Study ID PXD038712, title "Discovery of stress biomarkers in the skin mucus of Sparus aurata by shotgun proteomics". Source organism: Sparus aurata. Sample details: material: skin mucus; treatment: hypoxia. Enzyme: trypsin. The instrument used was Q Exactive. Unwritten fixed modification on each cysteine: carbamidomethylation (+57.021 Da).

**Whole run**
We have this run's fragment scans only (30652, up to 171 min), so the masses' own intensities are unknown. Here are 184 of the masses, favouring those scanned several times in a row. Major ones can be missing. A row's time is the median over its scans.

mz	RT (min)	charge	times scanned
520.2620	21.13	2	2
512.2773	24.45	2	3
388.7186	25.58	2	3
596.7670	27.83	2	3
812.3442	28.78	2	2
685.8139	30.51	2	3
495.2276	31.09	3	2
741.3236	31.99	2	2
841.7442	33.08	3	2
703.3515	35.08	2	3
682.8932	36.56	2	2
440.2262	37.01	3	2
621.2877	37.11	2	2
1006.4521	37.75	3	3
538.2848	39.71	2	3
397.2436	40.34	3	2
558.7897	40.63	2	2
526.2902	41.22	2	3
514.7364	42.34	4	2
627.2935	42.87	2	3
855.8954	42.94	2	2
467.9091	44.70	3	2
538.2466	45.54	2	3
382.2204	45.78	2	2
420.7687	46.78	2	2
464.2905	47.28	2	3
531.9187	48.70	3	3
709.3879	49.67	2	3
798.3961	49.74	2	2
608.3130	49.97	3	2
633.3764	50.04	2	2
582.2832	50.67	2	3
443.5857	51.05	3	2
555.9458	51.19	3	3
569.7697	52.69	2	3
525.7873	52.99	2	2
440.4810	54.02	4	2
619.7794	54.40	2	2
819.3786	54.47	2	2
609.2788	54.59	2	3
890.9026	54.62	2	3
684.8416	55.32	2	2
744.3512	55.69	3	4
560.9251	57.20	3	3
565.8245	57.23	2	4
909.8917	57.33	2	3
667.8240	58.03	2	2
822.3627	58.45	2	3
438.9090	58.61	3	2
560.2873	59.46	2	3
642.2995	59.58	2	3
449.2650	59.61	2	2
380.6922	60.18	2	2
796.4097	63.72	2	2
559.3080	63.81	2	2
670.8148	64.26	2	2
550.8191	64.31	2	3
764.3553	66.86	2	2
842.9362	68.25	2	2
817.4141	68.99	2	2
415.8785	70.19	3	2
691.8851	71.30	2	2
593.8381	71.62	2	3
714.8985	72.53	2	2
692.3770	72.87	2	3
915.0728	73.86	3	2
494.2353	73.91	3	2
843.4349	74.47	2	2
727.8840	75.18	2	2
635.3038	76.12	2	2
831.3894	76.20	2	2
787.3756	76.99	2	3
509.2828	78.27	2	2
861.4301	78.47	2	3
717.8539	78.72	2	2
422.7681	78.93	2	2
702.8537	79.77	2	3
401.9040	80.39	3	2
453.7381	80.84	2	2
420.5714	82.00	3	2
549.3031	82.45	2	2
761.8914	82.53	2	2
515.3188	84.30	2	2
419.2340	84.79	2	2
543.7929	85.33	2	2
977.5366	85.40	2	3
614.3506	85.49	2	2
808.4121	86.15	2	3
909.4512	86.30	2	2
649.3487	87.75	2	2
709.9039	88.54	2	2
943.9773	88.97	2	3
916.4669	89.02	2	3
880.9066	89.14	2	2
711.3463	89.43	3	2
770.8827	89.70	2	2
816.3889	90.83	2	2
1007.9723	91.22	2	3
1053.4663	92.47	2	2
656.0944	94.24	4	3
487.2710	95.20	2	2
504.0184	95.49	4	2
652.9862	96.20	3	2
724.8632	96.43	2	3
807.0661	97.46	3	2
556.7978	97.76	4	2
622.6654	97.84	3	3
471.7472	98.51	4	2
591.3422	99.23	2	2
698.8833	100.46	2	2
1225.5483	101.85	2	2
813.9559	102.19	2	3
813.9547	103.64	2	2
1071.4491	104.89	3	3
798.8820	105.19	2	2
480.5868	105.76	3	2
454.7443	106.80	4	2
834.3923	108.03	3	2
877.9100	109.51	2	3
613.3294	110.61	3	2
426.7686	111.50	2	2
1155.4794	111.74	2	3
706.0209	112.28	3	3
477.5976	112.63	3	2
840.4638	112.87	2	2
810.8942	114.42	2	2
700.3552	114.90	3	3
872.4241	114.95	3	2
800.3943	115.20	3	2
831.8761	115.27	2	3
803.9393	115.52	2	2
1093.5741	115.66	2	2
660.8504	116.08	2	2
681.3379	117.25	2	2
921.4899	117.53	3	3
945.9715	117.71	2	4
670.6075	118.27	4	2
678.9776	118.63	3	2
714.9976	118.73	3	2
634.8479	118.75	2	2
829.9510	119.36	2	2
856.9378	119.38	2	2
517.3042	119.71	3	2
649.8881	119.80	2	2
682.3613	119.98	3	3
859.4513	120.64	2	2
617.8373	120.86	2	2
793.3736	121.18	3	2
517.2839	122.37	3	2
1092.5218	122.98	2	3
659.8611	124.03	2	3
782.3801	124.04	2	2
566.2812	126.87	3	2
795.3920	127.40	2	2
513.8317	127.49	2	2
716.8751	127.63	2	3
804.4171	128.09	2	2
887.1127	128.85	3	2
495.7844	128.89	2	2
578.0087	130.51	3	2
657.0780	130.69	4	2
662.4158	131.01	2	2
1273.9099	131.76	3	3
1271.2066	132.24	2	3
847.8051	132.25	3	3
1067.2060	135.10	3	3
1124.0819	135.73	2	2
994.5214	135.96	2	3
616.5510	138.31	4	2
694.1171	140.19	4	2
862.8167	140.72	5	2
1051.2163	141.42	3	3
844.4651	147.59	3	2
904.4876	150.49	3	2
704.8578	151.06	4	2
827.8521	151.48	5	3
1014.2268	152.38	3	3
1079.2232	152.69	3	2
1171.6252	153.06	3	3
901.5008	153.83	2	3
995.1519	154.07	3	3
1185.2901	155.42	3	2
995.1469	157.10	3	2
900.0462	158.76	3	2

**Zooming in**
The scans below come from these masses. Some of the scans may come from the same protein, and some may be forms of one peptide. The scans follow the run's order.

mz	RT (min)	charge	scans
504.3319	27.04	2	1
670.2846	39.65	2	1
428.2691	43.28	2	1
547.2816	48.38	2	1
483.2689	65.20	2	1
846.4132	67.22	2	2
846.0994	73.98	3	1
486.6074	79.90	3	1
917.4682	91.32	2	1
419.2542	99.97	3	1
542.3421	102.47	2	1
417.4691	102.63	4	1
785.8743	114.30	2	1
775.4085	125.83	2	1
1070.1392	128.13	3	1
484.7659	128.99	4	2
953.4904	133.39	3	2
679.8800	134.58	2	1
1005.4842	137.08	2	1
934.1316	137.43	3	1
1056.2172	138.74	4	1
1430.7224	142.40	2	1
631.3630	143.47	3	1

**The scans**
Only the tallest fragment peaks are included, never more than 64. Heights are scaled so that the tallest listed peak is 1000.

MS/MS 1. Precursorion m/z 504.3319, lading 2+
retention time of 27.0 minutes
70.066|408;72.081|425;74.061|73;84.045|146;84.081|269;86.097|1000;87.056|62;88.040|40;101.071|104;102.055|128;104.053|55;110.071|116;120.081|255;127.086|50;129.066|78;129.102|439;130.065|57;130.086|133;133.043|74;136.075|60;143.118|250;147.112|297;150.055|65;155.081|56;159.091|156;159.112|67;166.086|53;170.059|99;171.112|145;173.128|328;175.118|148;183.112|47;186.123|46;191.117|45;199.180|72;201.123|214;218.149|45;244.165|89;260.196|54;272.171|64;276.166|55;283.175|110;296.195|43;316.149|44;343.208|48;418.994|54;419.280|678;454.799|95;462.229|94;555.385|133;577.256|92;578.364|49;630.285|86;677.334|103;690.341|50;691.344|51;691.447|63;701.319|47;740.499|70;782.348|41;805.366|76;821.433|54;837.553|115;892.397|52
Peptide call: VAPGKPVVLK
Confidence in the match: 99%
Annotated peaks: P immonium (70.066) | V immonium (72.081) | K-NH3 immonium (84.081) | L/I immonium (86.097) | internal PG-CO (127.086) | y(1)-H2O+ (129.102) | y(1)-NH3+ (130.086) | a(2)+ (143.118) | y(1)+ (147.112) | internal PG (155.081) | b(2)+ (171.112) | internal GK (186.123) | y(2)+ (260.196) | internal PGK (283.175) | internal PVV (296.195) | y(8)++ (419.280) | y(9)++ (454.799) | y(5)+ (555.385) | internal PGKPVV (578.364) | y(7)+ (740.499) | y(8)+ (837.553)
Further peaks fit a co-eluting peptide: LSDLDGETR, charge 2, m/z 503.25; its peaks: y(1)+ (175.118) | b(2)+ (201.123) | y(2)+ (276.166) | b(3)+ (316.149) | y(4)+ (462.229) | y(5)+ (577.256) | y(6)+ (690.341) | y(7)+ (805.366) | y(8)+ (892.397)

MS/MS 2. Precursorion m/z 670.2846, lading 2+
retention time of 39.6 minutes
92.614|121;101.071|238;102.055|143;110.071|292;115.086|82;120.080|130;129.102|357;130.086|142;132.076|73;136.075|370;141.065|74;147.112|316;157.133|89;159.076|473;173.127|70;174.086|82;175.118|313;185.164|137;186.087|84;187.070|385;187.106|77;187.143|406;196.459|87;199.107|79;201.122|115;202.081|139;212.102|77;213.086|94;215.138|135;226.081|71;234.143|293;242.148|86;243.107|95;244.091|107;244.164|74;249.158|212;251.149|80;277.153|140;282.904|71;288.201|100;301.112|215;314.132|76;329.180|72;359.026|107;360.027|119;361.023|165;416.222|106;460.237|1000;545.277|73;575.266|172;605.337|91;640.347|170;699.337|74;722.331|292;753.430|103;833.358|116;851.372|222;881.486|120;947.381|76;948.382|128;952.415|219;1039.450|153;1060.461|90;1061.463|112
Peptide call: DANSTEFDPESK
Confidence in the match: 99%
Annotated peaks: E immonium (102.055) | F immonium (120.080) | y(1)-H2O+ (129.102) | y(1)-NH3+ (130.086) | y(1)+ (147.112) | a(2)+ (159.076) | b(2)+ (187.070) | y(2)+ (234.143) | b(3)+ (301.112) | internal PES (314.132) | y(4)+ (460.237) | y(5)+ (575.266) | y(6)+ (722.331) | y(7)-H2O+ (833.358) | y(7)+ (851.372) | y(8)+ (952.415) | y(9)+ (1039.450)
Further peaks fit a co-eluting peptide: TLNQQLTNHIR, charge 2, m/z 669.37; its peaks: y(1)+ (175.118) | b(2)+ (215.138) | y(2)+ (288.201) | b(3)+ (329.180) | y(5)+ (640.347) | y(6)+ (753.430) | y(7)+ (881.486)

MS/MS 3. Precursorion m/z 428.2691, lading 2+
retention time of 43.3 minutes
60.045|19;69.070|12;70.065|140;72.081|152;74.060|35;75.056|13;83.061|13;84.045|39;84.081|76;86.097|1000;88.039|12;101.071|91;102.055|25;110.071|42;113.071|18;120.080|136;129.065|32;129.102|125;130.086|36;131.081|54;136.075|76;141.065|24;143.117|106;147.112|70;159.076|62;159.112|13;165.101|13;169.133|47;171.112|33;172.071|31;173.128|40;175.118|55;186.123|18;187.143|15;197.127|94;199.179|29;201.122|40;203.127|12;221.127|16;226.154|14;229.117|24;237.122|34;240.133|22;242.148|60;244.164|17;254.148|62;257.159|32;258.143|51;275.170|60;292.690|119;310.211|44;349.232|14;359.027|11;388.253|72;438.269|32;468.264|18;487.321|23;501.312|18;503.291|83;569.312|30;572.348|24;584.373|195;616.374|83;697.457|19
Peptide call: ASLPRRR
Confidence in the match: 85%
Annotated peaks: S immonium (60.045) | P immonium (70.065) | L/I immonium (86.097) | a(2)+ (131.081) | b(2)-H2O+ (141.065) | b(2)+ (159.076) | internal SL-CO (173.128) | y(1)+ (175.118) | internal SL (201.122) | a(3)+ (244.164) | b(3)-H2O+ (254.148) | y(4)++ (292.690) | y(5)++ (349.232) | y(3)+ (487.321) | y(4)+ (584.373) | y(5)+ (697.457)

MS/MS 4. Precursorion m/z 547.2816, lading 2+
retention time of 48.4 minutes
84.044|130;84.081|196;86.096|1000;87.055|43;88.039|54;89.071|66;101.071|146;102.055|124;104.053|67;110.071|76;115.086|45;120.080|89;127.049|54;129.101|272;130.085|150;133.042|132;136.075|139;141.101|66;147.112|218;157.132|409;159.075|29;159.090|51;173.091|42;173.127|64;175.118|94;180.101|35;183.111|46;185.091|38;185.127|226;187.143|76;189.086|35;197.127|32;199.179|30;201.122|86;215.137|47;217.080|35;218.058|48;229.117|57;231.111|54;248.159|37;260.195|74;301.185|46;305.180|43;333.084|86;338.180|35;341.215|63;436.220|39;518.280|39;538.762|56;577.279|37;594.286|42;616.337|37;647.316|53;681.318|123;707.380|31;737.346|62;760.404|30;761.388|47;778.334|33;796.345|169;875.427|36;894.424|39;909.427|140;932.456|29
Peptide call: ALLDSGTMGTK
Confidence in the match: 99%
Annotated peaks: K-NH3 immonium (84.081) | L/I immonium (86.096) | D immonium (88.039) | M immonium (104.053) | y(1)-H2O+ (129.101) | y(1)-NH3+ (130.085) | y(1)+ (147.112) | a(2)+ (157.132) | internal GT (159.075) | b(2)+ (185.127) | internal LD-CO (201.122) | internal LD (229.117) | y(2)+ (248.159) | y(3)+ (305.180) | y(4)+ (436.220) | precursor-NH3++ (538.762) | y(6)+ (594.286) | y(7)+ (681.318) | y(8)-H2O+ (778.334) | y(8)+ (796.345) | y(9)+ (909.427)
Further peaks fit a co-eluting peptide: CGDLEEELK, charge 2, m/z 546.75; its peaks: b(2)+ (218.058) | y(2)+ (260.195) | b(3)+ (333.084) | y(4)+ (518.280) | y(5)+ (647.316) | y(6)+ (760.404) | y(7)+ (875.427) | y(8)+ (932.456)

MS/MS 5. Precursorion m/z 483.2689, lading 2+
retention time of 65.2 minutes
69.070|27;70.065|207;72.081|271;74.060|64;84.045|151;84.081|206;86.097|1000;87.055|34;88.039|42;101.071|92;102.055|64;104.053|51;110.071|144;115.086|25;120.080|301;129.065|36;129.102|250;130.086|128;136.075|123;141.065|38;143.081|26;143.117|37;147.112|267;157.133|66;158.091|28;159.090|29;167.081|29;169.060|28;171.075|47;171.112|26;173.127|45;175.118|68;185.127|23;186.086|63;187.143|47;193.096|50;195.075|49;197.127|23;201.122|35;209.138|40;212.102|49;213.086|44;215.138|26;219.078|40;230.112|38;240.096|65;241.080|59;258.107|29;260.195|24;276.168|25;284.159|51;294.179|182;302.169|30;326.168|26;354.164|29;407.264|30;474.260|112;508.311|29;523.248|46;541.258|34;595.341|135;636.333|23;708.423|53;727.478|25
Peptide call: QEISTIFK
Confidence in the match: 99%
Annotated peaks: T immonium (74.060) | E-H2O immonium (84.045) | K-NH3 immonium (84.081) | L/I immonium (86.097) | a(1)+ (101.071) | E immonium (102.055) | F immonium (120.080) | y(1)-H2O+ (129.102) | y(1)-NH3+ (130.086) | y(1)+ (147.112) | internal IS-CO (173.127) | internal TI-CO (187.143) | internal TI-H2O (197.127) | internal IS (201.122) | internal TI (215.138) | a(2)+ (230.112) | b(2)-H2O+ (240.096) | b(2)-NH3+ (241.080) | b(2)+ (258.107) | y(2)-H2O+ (276.168) | internal IST-H2O (284.159) | y(2)+ (294.179) | internal IST (302.169) | b(3)-NH3+ (354.164) | y(3)+ (407.264) | precursor-H2O++ (474.260) | y(4)+ (508.311) | b(5)-H2O+ (541.258) | y(5)+ (595.341) | y(6)+ (708.423)

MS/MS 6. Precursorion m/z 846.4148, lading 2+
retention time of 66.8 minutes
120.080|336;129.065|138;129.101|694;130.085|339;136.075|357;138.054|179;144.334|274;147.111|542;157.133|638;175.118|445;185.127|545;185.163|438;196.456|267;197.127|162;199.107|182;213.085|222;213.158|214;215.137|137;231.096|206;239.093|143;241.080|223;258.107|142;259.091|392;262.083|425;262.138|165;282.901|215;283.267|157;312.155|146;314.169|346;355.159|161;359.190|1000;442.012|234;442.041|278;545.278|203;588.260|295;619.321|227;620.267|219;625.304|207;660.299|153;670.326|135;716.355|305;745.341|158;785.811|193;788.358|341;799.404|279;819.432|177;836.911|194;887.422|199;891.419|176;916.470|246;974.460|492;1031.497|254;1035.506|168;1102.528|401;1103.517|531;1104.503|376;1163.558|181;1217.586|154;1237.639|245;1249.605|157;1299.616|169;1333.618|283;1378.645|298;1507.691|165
Peptide call: ALEEFADSIKNDPDK
Confidence in the match: 90%
Annotated peaks: F immonium (120.080) | y(1)-H2O+ (129.101) | y(1)-NH3+ (130.085) | y(1)+ (147.111) | a(2)+ (157.133) | b(2)+ (185.127) | y(2)+ (262.138) | b(3)+ (314.169) | y(3)+ (359.190) | y(5)+ (588.260) | y(11)++ (625.304) | y(6)+ (716.355) | y(13)-H2O++ (745.341) | y(8)+ (916.470) | y(9)+ (1031.497) | y(10)+ (1102.528) | y(11)+ (1249.605) | b(12)+ (1333.618) | y(12)+ (1378.645) | y(13)+ (1507.691)
Further peaks fit a co-eluting peptide: LVNM[+15.9949]LESVQDNQQR, charge 2, m/z 845.41; its peaks: y(1)+ (175.118) | b(2)+ (213.158) | y(4)+ (545.278) | y(5)+ (660.299) | y(6)+ (788.358) | y(8)+ (974.460)

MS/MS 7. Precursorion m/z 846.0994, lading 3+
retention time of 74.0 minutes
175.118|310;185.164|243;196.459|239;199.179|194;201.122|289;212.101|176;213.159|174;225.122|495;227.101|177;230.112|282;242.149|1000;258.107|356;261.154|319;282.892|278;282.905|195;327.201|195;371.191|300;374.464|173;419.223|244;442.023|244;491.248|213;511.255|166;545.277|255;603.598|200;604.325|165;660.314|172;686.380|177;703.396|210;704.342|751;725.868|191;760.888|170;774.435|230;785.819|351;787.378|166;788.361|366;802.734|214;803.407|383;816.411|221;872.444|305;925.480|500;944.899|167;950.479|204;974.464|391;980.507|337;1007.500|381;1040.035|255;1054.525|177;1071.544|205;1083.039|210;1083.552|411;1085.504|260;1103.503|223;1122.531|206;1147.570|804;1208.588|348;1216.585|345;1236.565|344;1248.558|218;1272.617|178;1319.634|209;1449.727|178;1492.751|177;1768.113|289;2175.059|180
Peptide call: no reliable match

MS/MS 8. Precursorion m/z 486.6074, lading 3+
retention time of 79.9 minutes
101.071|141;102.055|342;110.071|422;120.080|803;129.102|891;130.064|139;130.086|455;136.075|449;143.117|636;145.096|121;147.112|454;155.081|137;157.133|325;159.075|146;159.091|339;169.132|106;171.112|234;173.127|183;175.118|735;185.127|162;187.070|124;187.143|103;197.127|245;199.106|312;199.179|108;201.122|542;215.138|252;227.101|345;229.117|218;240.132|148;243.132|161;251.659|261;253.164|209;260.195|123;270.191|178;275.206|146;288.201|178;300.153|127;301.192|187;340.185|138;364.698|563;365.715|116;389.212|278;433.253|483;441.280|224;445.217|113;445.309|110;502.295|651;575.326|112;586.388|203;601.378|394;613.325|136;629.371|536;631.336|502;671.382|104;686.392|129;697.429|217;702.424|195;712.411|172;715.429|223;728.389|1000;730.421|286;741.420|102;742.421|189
Peptide call: LRYPVTPELVDR
Confidence in the match: 99%
Annotated peaks: E immonium (102.055) | Y immonium (136.075) | y(1)+ (175.118) | b(2)-NH3+ (253.164) | b(2)+ (270.191) | internal PEL (340.185) | y(6)++ (364.698) | b(6)++ (365.715) | y(3)+ (389.212) | b(3)+ (433.253) | y(4)+ (502.295) | a(5)+ (601.378) | y(5)-H2O+ (613.325) | b(5)+ (629.371) | y(5)+ (631.336) | a(6)+ (702.424) | b(6)-H2O+ (712.411) | y(6)+ (728.389) | b(6)+ (730.421)

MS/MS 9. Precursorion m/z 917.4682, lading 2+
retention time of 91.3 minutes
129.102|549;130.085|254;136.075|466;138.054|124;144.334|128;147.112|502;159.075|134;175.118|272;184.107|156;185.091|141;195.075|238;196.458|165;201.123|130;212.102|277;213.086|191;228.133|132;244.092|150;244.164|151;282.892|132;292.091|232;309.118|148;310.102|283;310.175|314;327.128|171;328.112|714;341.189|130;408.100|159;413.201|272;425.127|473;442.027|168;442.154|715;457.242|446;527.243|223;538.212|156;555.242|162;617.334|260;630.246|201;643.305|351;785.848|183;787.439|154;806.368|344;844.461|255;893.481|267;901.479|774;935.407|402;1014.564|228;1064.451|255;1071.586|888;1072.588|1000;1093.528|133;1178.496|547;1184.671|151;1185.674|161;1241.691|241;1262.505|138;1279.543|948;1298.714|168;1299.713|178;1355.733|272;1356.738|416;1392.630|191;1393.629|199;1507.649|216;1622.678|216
Peptide call: no reliable match

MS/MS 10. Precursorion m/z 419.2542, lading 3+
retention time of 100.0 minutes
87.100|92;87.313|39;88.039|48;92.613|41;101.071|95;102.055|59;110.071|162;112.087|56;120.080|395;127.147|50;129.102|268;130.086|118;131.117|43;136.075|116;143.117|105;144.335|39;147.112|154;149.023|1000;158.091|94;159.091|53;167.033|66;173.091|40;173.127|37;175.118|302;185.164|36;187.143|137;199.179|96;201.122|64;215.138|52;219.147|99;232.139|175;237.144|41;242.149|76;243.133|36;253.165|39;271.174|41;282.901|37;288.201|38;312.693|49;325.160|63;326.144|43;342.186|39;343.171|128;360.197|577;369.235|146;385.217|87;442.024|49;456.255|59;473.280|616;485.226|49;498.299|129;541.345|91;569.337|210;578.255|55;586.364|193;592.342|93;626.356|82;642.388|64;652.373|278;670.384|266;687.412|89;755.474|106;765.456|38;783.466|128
Peptide call: LRDLATLLQGR
Confidence in the match: 99%
Annotated peaks: D immonium (88.039) | Q immonium (101.071) | R-NH3 immonium (112.087) | y(1)-NH3+ (158.091) | internal AT (173.091) | y(1)+ (175.118) | internal TL-CO (187.143) | internal TL (215.138) | y(2)+ (232.139) | y(4)++ (237.144) | internal LQ (242.149) | b(2)-NH3+ (253.165) | y(3)-H2O+ (342.186) | y(3)-NH3+ (343.171) | y(3)+ (360.197) | b(3)+ (385.217) | y(4)-NH3+ (456.255) | y(4)+ (473.280) | b(4)+ (498.299) | a(5)+ (541.345) | b(5)+ (569.337) | y(5)+ (586.364) | a(6)+ (642.388) | b(6)-H2O+ (652.373) | b(6)+ (670.384) | y(6)+ (687.412) | a(7)+ (755.474) | b(7)-H2O+ (765.456) | b(7)+ (783.466)

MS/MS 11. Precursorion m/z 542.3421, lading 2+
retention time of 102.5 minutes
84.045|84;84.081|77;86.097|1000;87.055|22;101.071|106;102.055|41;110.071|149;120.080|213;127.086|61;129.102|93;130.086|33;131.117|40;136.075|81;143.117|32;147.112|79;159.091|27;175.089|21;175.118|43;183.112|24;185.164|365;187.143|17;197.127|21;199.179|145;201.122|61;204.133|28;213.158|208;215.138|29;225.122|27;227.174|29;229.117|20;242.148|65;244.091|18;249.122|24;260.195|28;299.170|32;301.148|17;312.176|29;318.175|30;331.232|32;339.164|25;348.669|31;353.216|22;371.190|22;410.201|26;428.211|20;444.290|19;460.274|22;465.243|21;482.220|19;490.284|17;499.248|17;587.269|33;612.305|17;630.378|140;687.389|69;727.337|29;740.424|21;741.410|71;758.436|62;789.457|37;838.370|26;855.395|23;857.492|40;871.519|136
Peptide call: LVIQGLEALK
Confidence in the match: 99%
Annotated peaks: E-H2O immonium (84.045) | K-NH3 immonium (84.081) | L/I immonium (86.097) | Q immonium (101.071) | E immonium (102.055) | y(1)-H2O+ (129.102) | y(1)-NH3+ (130.086) | y(1)+ (147.112) | a(2)+ (185.164) | b(2)+ (213.158) | internal IQ (242.148) | y(2)+ (260.195) | internal IQG (299.170) | y(3)+ (331.232) | internal GLEA (371.190) | internal QGLE (428.211) | y(4)+ (460.274) | y(6)+ (630.378) | y(7)-H2O+ (740.424) | y(7)-NH3+ (741.410) | y(7)+ (758.436) | y(8)+ (871.519)

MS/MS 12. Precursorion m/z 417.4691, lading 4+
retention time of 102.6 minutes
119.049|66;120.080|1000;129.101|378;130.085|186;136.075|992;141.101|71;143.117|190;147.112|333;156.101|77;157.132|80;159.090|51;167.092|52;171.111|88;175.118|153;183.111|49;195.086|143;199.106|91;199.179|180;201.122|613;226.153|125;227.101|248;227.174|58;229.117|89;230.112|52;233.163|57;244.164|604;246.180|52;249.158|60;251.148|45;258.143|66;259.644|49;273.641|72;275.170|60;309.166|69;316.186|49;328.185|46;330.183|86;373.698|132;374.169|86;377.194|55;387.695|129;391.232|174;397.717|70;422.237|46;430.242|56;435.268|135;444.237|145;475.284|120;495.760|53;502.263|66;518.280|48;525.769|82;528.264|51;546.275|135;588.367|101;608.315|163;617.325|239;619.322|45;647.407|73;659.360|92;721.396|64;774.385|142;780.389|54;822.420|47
Peptide call: DIGHITHLYPEFPK
Confidence in the match: 99%
Annotated peaks: F immonium (120.080) | y(1)-H2O+ (129.101) | y(1)-NH3+ (130.085) | Y immonium (136.075) | internal IG-CO (143.117) | y(1)+ (147.112) | internal GH-CO (167.092) | internal IG (171.111) | internal GH (195.086) | internal PE-CO (199.106) | a(2)+ (201.122) | y(2)-H2O+ (226.153) | internal PE (227.101) | b(2)+ (229.117) | y(2)+ (244.164) | internal HI (251.148) | a(3)+ (258.143) | y(5)++ (309.166) | internal PEF (374.169) | b(7)++ (387.695) | y(3)+ (391.232) | b(8)++ (444.237) | y(4)-H2O+ (502.263) | b(9)++ (525.769) | y(5)+ (617.325) | b(7)+ (774.385) | y(6)+ (780.389)

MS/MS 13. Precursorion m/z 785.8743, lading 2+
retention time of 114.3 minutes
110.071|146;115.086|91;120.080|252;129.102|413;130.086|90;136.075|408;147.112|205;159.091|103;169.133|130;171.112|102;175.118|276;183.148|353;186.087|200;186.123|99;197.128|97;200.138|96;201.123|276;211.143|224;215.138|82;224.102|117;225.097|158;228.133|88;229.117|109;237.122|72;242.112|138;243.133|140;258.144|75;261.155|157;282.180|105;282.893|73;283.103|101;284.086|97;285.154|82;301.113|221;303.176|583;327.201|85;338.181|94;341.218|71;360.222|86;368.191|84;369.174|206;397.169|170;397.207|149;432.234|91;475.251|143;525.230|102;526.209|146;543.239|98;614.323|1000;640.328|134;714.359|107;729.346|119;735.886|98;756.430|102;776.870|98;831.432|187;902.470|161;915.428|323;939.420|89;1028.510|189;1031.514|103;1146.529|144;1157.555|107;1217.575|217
Peptide call: QGDLEIWDPVDQR
Confidence in the match: 90%
Annotated peaks: W immonium (159.091) | y(1)+ (175.118) | b(2)+ (186.087) | b(3)-H2O+ (283.103) | b(3)-NH3+ (284.086) | b(3)+ (301.113) | y(2)+ (303.176) | b(4)-NH3+ (397.169) | b(5)-H2O+ (525.230) | b(5)-NH3+ (526.209) | b(5)+ (543.239) | y(5)+ (614.323) | y(6)+ (729.346) | precursor-H2O++ (776.870) | y(7)+ (915.428) | b(8)-H2O+ (939.420) | y(8)+ (1028.510) | y(9)+ (1157.555)

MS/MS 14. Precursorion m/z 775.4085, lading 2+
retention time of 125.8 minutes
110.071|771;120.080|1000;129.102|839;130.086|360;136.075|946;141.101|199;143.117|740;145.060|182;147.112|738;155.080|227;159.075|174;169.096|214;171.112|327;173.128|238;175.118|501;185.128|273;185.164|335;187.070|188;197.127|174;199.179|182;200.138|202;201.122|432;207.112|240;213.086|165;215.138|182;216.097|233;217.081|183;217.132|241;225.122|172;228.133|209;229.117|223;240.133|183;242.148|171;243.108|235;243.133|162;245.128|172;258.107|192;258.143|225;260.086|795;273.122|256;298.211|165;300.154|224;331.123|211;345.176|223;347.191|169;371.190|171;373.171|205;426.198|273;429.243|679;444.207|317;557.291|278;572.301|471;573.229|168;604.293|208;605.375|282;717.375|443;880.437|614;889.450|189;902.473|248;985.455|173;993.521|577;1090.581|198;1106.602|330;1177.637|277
Peptide call: SGDIALLYLQEAEK
Confidence in the match: 99%
Annotated peaks: y(1)-H2O+ (129.102) | y(1)-NH3+ (130.086) | Y immonium (136.075) | b(2)+ (145.060) | y(1)+ (147.112) | y(2)-H2O+ (258.143) | b(3)+ (260.086) | internal IAL (298.211) | internal DIA (300.154) | a(4)+ (345.176) | y(3)+ (347.191) | internal LQE (371.190) | b(4)+ (373.171) | b(5)-H2O+ (426.198) | b(5)+ (444.207) | b(6)+ (557.291) | y(5)+ (604.293) | y(6)+ (717.375) | y(7)+ (880.437) | y(8)+ (993.521) | y(9)+ (1106.602) | y(10)+ (1177.637)

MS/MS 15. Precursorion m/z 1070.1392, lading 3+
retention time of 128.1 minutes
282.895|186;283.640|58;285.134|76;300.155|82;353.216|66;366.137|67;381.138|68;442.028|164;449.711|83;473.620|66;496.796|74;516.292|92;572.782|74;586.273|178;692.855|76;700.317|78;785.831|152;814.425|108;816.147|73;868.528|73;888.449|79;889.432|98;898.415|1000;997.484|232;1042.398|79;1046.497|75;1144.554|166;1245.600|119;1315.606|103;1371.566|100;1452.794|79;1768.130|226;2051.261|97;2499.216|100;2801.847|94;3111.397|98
Peptide call: FHSDSSYVDQGFTAEYETFVPTNPCPGR
Confidence in the match: 90%
Annotated peaks: b(2)+ (285.134) | y(8)++ (449.711) | y(10)++ (572.782) | y(5)+ (586.273) | y(6)+ (700.317) | y(8)+ (898.415) | y(9)+ (997.484) | y(10)+ (1144.554) | y(11)+ (1245.600)

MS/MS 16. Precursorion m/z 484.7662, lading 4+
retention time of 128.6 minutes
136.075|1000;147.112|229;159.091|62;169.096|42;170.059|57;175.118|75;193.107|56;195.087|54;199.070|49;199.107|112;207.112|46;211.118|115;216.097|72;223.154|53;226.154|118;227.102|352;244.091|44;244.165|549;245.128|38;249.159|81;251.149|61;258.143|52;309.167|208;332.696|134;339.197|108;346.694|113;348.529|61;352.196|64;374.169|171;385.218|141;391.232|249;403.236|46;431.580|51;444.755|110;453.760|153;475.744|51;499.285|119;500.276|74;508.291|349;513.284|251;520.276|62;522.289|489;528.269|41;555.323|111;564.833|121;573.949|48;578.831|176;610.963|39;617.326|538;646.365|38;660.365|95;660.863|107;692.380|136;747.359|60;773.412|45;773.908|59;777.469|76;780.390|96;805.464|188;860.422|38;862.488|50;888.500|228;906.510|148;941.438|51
Relative to scan 12, the neutral mass is about 269.19 Da heavier. The peaks in common include scan 12's y(1)+, y(2)+, y(3)+, y(5)+, y(5)++ and y(6)+. Moved by the same mass, divided by the ion's charge: that scan's b(7)++ to 522.289 (b(9)++ here), b(8)++ to 578.831 (b(10)++ here), b(9)++ to 660.365 (b(11)++ here).
Peptide call: IRDIGHITHLYPEFPK
Confidence in the match: 99%
Annotated peaks: Y immonium (136.075) | y(1)+ (147.112) | internal GH (195.087) | internal PE-CO (199.107) | internal HI-CO (223.154) | y(2)-H2O+ (226.154) | internal PE (227.102) | y(2)+ (244.165) | internal FP (245.128) | internal HI (251.149) | y(5)++ (309.167) | b(6)++ (346.694) | b(9)+++ (348.529) | internal HIT (352.196) | internal PEF (374.169) | b(3)+ (385.218) | y(3)+ (391.232) | b(7)++ (403.236) | b(8)-H2O++ (444.755) | b(8)++ (453.760) | b(9)-H2O++ (513.284) | y(4)+ (520.276) | b(9)++ (522.289) | b(5)+ (555.323) | b(10)++ (578.831) | y(5)+ (617.326) | b(11)++ (660.365) | b(11)++ iso1 (660.863) | b(6)+ (692.380) | b(13)++ (773.412) | b(13)++ iso1 (773.908) | a(7)+ (777.469) | y(6)+ (780.390) | b(7)+ (805.464) | b(8)-H2O+ (888.500) | b(8)+ (906.510)

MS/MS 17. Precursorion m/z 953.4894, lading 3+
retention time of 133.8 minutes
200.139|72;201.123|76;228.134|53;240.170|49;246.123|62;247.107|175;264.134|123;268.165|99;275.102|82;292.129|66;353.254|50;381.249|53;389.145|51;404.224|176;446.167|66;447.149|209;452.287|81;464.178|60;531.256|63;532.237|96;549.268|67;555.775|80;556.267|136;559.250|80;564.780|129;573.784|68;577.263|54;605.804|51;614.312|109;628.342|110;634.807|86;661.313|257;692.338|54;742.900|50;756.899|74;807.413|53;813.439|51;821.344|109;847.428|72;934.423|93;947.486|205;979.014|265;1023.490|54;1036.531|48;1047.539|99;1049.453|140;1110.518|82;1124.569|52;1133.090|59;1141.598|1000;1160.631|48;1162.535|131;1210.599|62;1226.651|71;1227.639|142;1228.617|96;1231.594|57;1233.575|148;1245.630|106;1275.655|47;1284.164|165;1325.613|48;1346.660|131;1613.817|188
Peptide call: QVASHAGLHSASVPGILALDLCPSDTNK
Confidence in the match: 90%
Annotated peaks: a(2)+ (200.139) | b(2)+ (228.134) | internal PGI (268.165) | internal PGIL (381.249) | internal DLC (389.145) | internal PGILA (452.287) | b(12)-H2O++ (564.780) | b(12)++ (573.784) | b(13)-H2O++ (614.312) | y(6)+ (661.313) | b(16)++ (756.899) | y(15)++ (807.413) | b(17)++ (813.439) | y(7)+ (821.344) | y(8)+ (934.423) | precursor-H2O+++ (947.486) | y(9)+ (1049.453) | y(22)-NH3++ (1124.569) | y(10)+ (1162.535) | y(11)+ (1233.575) | b(13)+ (1245.630) | y(12)+ (1346.660) | y(15)+ (1613.817)

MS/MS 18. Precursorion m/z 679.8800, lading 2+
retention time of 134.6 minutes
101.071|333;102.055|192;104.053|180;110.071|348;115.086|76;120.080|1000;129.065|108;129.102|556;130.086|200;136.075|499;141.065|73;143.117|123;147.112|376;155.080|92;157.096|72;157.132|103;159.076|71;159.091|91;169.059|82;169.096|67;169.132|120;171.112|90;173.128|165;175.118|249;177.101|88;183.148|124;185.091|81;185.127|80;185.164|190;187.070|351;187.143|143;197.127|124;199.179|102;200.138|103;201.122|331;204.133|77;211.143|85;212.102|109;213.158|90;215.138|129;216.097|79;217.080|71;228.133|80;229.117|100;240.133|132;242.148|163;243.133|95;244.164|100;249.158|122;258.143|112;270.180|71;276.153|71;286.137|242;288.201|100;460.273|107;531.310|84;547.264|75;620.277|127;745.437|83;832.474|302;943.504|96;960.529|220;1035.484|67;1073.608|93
Peptide call: EGVLQSTLAALEK
Confidence in the match: 99%
Annotated peaks: Q immonium (101.071) | a(1)+ (102.055) | y(1)-H2O+ (129.102) | y(1)-NH3+ (130.086) | y(1)+ (147.112) | a(2)+ (159.076) | b(2)-H2O+ (169.059) | b(2)+ (187.070) | a(3)+ (258.143) | internal GVL (270.180) | y(2)+ (276.153) | b(3)+ (286.137) | y(4)+ (460.273) | y(5)+ (531.310) | y(7)+ (745.437) | y(8)+ (832.474) | y(9)-NH3+ (943.504) | y(9)+ (960.529) | y(10)+ (1073.608)

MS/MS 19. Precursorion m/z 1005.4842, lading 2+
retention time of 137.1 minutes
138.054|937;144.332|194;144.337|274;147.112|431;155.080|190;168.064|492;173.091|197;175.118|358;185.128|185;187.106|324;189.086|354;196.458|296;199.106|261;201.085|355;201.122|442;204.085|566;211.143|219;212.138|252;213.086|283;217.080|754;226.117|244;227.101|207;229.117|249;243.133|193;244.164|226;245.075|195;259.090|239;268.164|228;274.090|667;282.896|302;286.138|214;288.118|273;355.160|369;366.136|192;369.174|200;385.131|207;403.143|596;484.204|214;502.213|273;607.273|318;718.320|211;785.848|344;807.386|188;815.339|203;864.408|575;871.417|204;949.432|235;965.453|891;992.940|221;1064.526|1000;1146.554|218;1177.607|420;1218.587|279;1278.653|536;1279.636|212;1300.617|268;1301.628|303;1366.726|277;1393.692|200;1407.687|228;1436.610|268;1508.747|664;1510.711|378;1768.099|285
Peptide call: SEADVTETIVTGSLDDMVK
Confidence in the match: 99%
Annotated peaks: y(1)+ (147.112) | a(2)+ (189.086) | b(2)+ (217.080) | internal ADV (286.138) | b(3)+ (288.118) | b(4)-H2O+ (385.131) | b(4)+ (403.143) | b(5)-H2O+ (484.204) | b(5)+ (502.213) | y(5)+ (607.273) | y(7)+ (807.386) | b(8)-H2O+ (815.339) | y(8)+ (864.408) | y(9)+ (965.453) | y(10)+ (1064.526) | b(11)+ (1146.554) | y(11)+ (1177.607) | y(12)+ (1278.653) | y(13)+ (1407.687) | y(14)+ (1508.747)

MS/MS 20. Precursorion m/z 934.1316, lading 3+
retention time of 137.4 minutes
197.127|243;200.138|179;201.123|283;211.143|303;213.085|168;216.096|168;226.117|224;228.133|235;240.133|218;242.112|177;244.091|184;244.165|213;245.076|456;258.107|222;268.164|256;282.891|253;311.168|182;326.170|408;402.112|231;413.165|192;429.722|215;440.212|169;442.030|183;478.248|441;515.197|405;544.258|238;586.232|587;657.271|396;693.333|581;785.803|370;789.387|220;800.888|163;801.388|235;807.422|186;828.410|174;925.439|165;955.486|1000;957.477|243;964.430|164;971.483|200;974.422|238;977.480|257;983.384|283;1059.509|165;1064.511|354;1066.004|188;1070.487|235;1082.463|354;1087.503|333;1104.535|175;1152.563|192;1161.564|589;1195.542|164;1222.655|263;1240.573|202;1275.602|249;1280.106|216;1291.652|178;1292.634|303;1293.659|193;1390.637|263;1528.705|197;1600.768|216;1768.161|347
Peptide call: MGLSNQDEVLLPLDNPSGNITGTVCR
Confidence in the match: 90%
Annotated peaks: internal PSG (242.112) | internal PLD (326.170) | internal PLDN (440.212) | y(6)+ (693.333) | y(7)-NH3+ (789.387) | y(15)++ (800.888) | y(15)++ iso1 (801.388) | b(9)+ (974.422) | y(9)+ (977.480) | a(10)+ (1059.509) | y(10)+ (1064.511) | b(10)-NH3+ (1070.487) | b(10)+ (1087.503) | y(11)+ (1161.564) | y(12)+ (1275.602) | y(13)+ (1390.637) | y(15)+ (1600.768)

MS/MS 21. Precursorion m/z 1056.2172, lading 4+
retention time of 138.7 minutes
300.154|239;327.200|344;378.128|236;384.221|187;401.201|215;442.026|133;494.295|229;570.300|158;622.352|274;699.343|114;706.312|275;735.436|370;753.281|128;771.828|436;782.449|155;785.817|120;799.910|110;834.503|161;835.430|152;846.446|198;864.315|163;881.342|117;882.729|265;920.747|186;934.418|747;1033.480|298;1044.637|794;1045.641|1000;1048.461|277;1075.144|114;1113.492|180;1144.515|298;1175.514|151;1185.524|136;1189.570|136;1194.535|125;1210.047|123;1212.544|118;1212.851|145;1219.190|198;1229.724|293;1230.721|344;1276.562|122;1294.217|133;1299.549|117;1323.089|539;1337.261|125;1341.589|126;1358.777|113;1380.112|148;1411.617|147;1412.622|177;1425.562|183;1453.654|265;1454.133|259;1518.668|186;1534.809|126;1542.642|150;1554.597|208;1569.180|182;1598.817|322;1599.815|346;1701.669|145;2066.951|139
Peptide call: NVLGWEDANSTEFNPESEHPVVIDMPEHNPGQMGGTMR
Confidence in the match: 90%
Annotated peaks: b(3)+ (327.200) | b(4)+ (384.221) | b(5)+ (570.300) | b(6)+ (699.343) | y(13)++ (706.312) | y(14)++ (771.828) | y(9)+ (934.418) | y(19)++ (1033.480) | y(10)+ (1048.461) | y(29)+++ (1075.144) | y(11)+ (1185.524) | y(22)++ (1210.047) | b(12)-NH3+ (1299.549) | y(24)++ (1323.089) | y(25)++ (1380.112) | y(13)+ (1411.617) | y(13)+ iso1 (1412.622) | y(26)++ (1453.654) | y(14)+ (1542.642)
Further peaks fit a co-eluting peptide: FDDFNNQGQPLVIQFTVK, charge 2, m/z 1055.54; its peaks: b(3)+ (378.128) | y(4)+ (494.295) | y(5)+ (622.352) | y(6)+ (735.436) | b(6)+ (753.281) | y(7)+ (834.503) | b(7)+ (881.342) | y(9)+ (1044.637) | y(11)+ (1229.724)

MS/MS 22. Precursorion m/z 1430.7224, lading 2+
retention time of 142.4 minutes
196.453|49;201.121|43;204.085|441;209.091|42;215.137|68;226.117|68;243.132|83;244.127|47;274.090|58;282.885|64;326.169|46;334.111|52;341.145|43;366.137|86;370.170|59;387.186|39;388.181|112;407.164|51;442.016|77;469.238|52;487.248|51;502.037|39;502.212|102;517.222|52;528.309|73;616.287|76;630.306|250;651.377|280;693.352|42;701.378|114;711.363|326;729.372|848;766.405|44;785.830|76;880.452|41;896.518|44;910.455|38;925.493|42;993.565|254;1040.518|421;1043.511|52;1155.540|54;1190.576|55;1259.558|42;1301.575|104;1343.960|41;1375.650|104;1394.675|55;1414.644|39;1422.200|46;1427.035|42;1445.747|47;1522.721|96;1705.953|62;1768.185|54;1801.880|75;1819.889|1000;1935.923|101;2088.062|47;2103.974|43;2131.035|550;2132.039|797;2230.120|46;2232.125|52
Peptide call: IEGSDKVPVDPSLFGQFYGGDSYIIR as its M+1 isotope
Confidence in the match: 90%
Annotated peaks: internal SL (201.121) | a(2)+ (215.137) | b(2)+ (243.132) | internal DK (244.127) | b(4)+ (387.186) | internal GSDK (388.181) | b(5)+ (502.212) | b(6)+ (630.306) | y(5)+ (651.377) | a(7)+ (701.378) | b(7)-H2O+ (711.363) | b(7)+ (729.372) | y(6)+ (766.405) | y(8)+ (880.452) | y(16)++ (910.455) | b(9)+ (925.493) | b(10)+ (1040.518) | y(9)+ (1043.511) | y(10)+ (1190.576) | y(12)+ (1375.650) | y(13)+ (1522.721) | y(16)-H2O+ (1801.880) | y(16)+ (1819.889) | y(19)+ (2131.035) | y(19)+ iso1 (2132.039) | y(20)+ (2230.120)

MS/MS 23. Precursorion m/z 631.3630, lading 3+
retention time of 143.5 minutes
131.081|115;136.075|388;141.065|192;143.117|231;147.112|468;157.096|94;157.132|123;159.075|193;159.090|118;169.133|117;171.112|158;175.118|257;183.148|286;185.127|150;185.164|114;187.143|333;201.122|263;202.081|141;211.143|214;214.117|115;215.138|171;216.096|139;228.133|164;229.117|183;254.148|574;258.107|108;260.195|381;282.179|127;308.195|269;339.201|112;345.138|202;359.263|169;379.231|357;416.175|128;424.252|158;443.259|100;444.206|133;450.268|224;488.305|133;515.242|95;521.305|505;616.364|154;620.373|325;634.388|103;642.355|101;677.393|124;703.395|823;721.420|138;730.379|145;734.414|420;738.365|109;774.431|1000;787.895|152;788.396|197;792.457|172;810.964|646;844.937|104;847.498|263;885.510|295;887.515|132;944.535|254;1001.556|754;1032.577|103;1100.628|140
Peptide call: GTLPPLAAAVGGLASQEVLK
Confidence in the match: 90%
Annotated peaks: a(2)+ (131.081) | b(2)-H2O+ (141.065) | internal AV-CO (143.117) | y(1)+ (147.112) | internal VG (157.096) | internal LA-CO (157.132) | b(2)+ (159.075) | internal AV (171.112) | internal LP-CO (183.148) | internal LA (185.127) | internal TL-CO (187.143) | internal EV-CO (201.122) | internal LP (211.143) | internal AAA (214.117) | internal TL (215.138) | internal SQ (216.096) | internal AVG (228.133) | internal EV (229.117) | b(3)-H2O+ (254.148) | internal QE (258.107) | y(2)+ (260.195) | internal PLA (282.179) | internal LPP (308.195) | internal SQE (345.138) | y(3)+ (359.263) | internal PPLA (379.231) | internal ASQE (416.175) | internal PLAAA (424.252) | internal SQEV (444.206) | internal PPLAA (450.268) | y(4)+ (488.305) | internal PPLAAA (521.305) | y(5)+ (616.364) | y(6)+ (703.395) | b(8)+ (721.420) | y(7)+ (774.431) | b(9)+ (792.457) | y(17)++ (810.964) | y(8)+ (887.515) | y(9)+ (944.535) | y(10)+ (1001.556) | y(11)+ (1100.628)

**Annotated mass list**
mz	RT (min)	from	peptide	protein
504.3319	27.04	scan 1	VAPGKPVVLK	stat6
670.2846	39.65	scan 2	DANSTEFDPESK	a variant or close relative of CTPS1
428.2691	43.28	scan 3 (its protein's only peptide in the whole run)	ASLPRRR	VWFA domain-containing protein (A0A671X2H5) (rests on one peptide)
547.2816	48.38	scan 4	ALLDSGTMGTK	UBA6
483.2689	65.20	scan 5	QEISTIFK	ARFGAP3
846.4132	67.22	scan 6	ALEEFADSIKNDPDK	EXOC7
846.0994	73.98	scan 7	no label	-
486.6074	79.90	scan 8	LRYPVTPELVDR	plcg2
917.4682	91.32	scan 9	no label	-
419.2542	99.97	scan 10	LRDLATLLQGR	RNF40
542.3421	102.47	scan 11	LVIQGLEALK	klc1b
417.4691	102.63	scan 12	DIGHITHLYPEFPK	stat6
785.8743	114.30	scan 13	QGDLEIWDPVDQR	plcg2
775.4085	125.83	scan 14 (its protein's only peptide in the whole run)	SGDIALLYLQEAEK	TTC7B (rests on one peptide)
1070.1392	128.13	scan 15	FHSDSSYVDQGFTAEYETFVPTNPCPGR	ST14 transmembrane serine protease matriptase b (A0A671U7J8)
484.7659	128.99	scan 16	IRDIGHITHLYPEFPK	stat6
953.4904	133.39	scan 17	QVASHAGLHSASVPGILALDLCPSDTNK	PRPF19
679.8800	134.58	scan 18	EGVLQSTLAALEK	RNF40
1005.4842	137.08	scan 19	SEADVTETIVTGSLDDMVK	SKIC8
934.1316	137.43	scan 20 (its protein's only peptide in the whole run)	MGLSNQDEVLLPLDNPSGNITGTVCR	uox (rests on one peptide)
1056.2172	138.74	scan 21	NVLGWEDANSTEFNPESEHPVVIDMPEHNPGQMGGTMR	CTPS1
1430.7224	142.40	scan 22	IEGSDKVPVDPSLFGQFYGGDSYIIR as its M+1 isotope	GSN
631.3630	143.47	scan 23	GTLPPLAAAVGGLASQEVLK	UBA6

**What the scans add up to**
- Scans 1, 12 and 16: 3 peptides of Signal transducer and activator of transcription (stat6, A0A671XTV0). These scans cover residues 331-340 and 628-643 of its 759 residues.
- Scans 2 and 21: 2 peptides of CTP synthase (CTPS1, A0A671WKC8) or of its close relatives.
- Scans 4 and 23: 2 peptides of Ubiquitin-like modifier-activating enzyme 6 (UBA6, A0A671UDF8). These scans cover residues 350-369 and 552-562 of its 1021 residues.
- Scans 8 and 13: 2 peptides of 1-phosphatidylinositol 4,5-bisphosphate phosphodiesterase gamma (plcg2, A0A671USD7). These scans cover residues 472-484 and 721-732 of its 1248 residues.
- Scans 10 and 18: 2 peptides of E3 ubiquitin protein ligase (RNF40, A0A671W5H6). These scans cover residues 329-339 and 874-886 of its 1040 residues.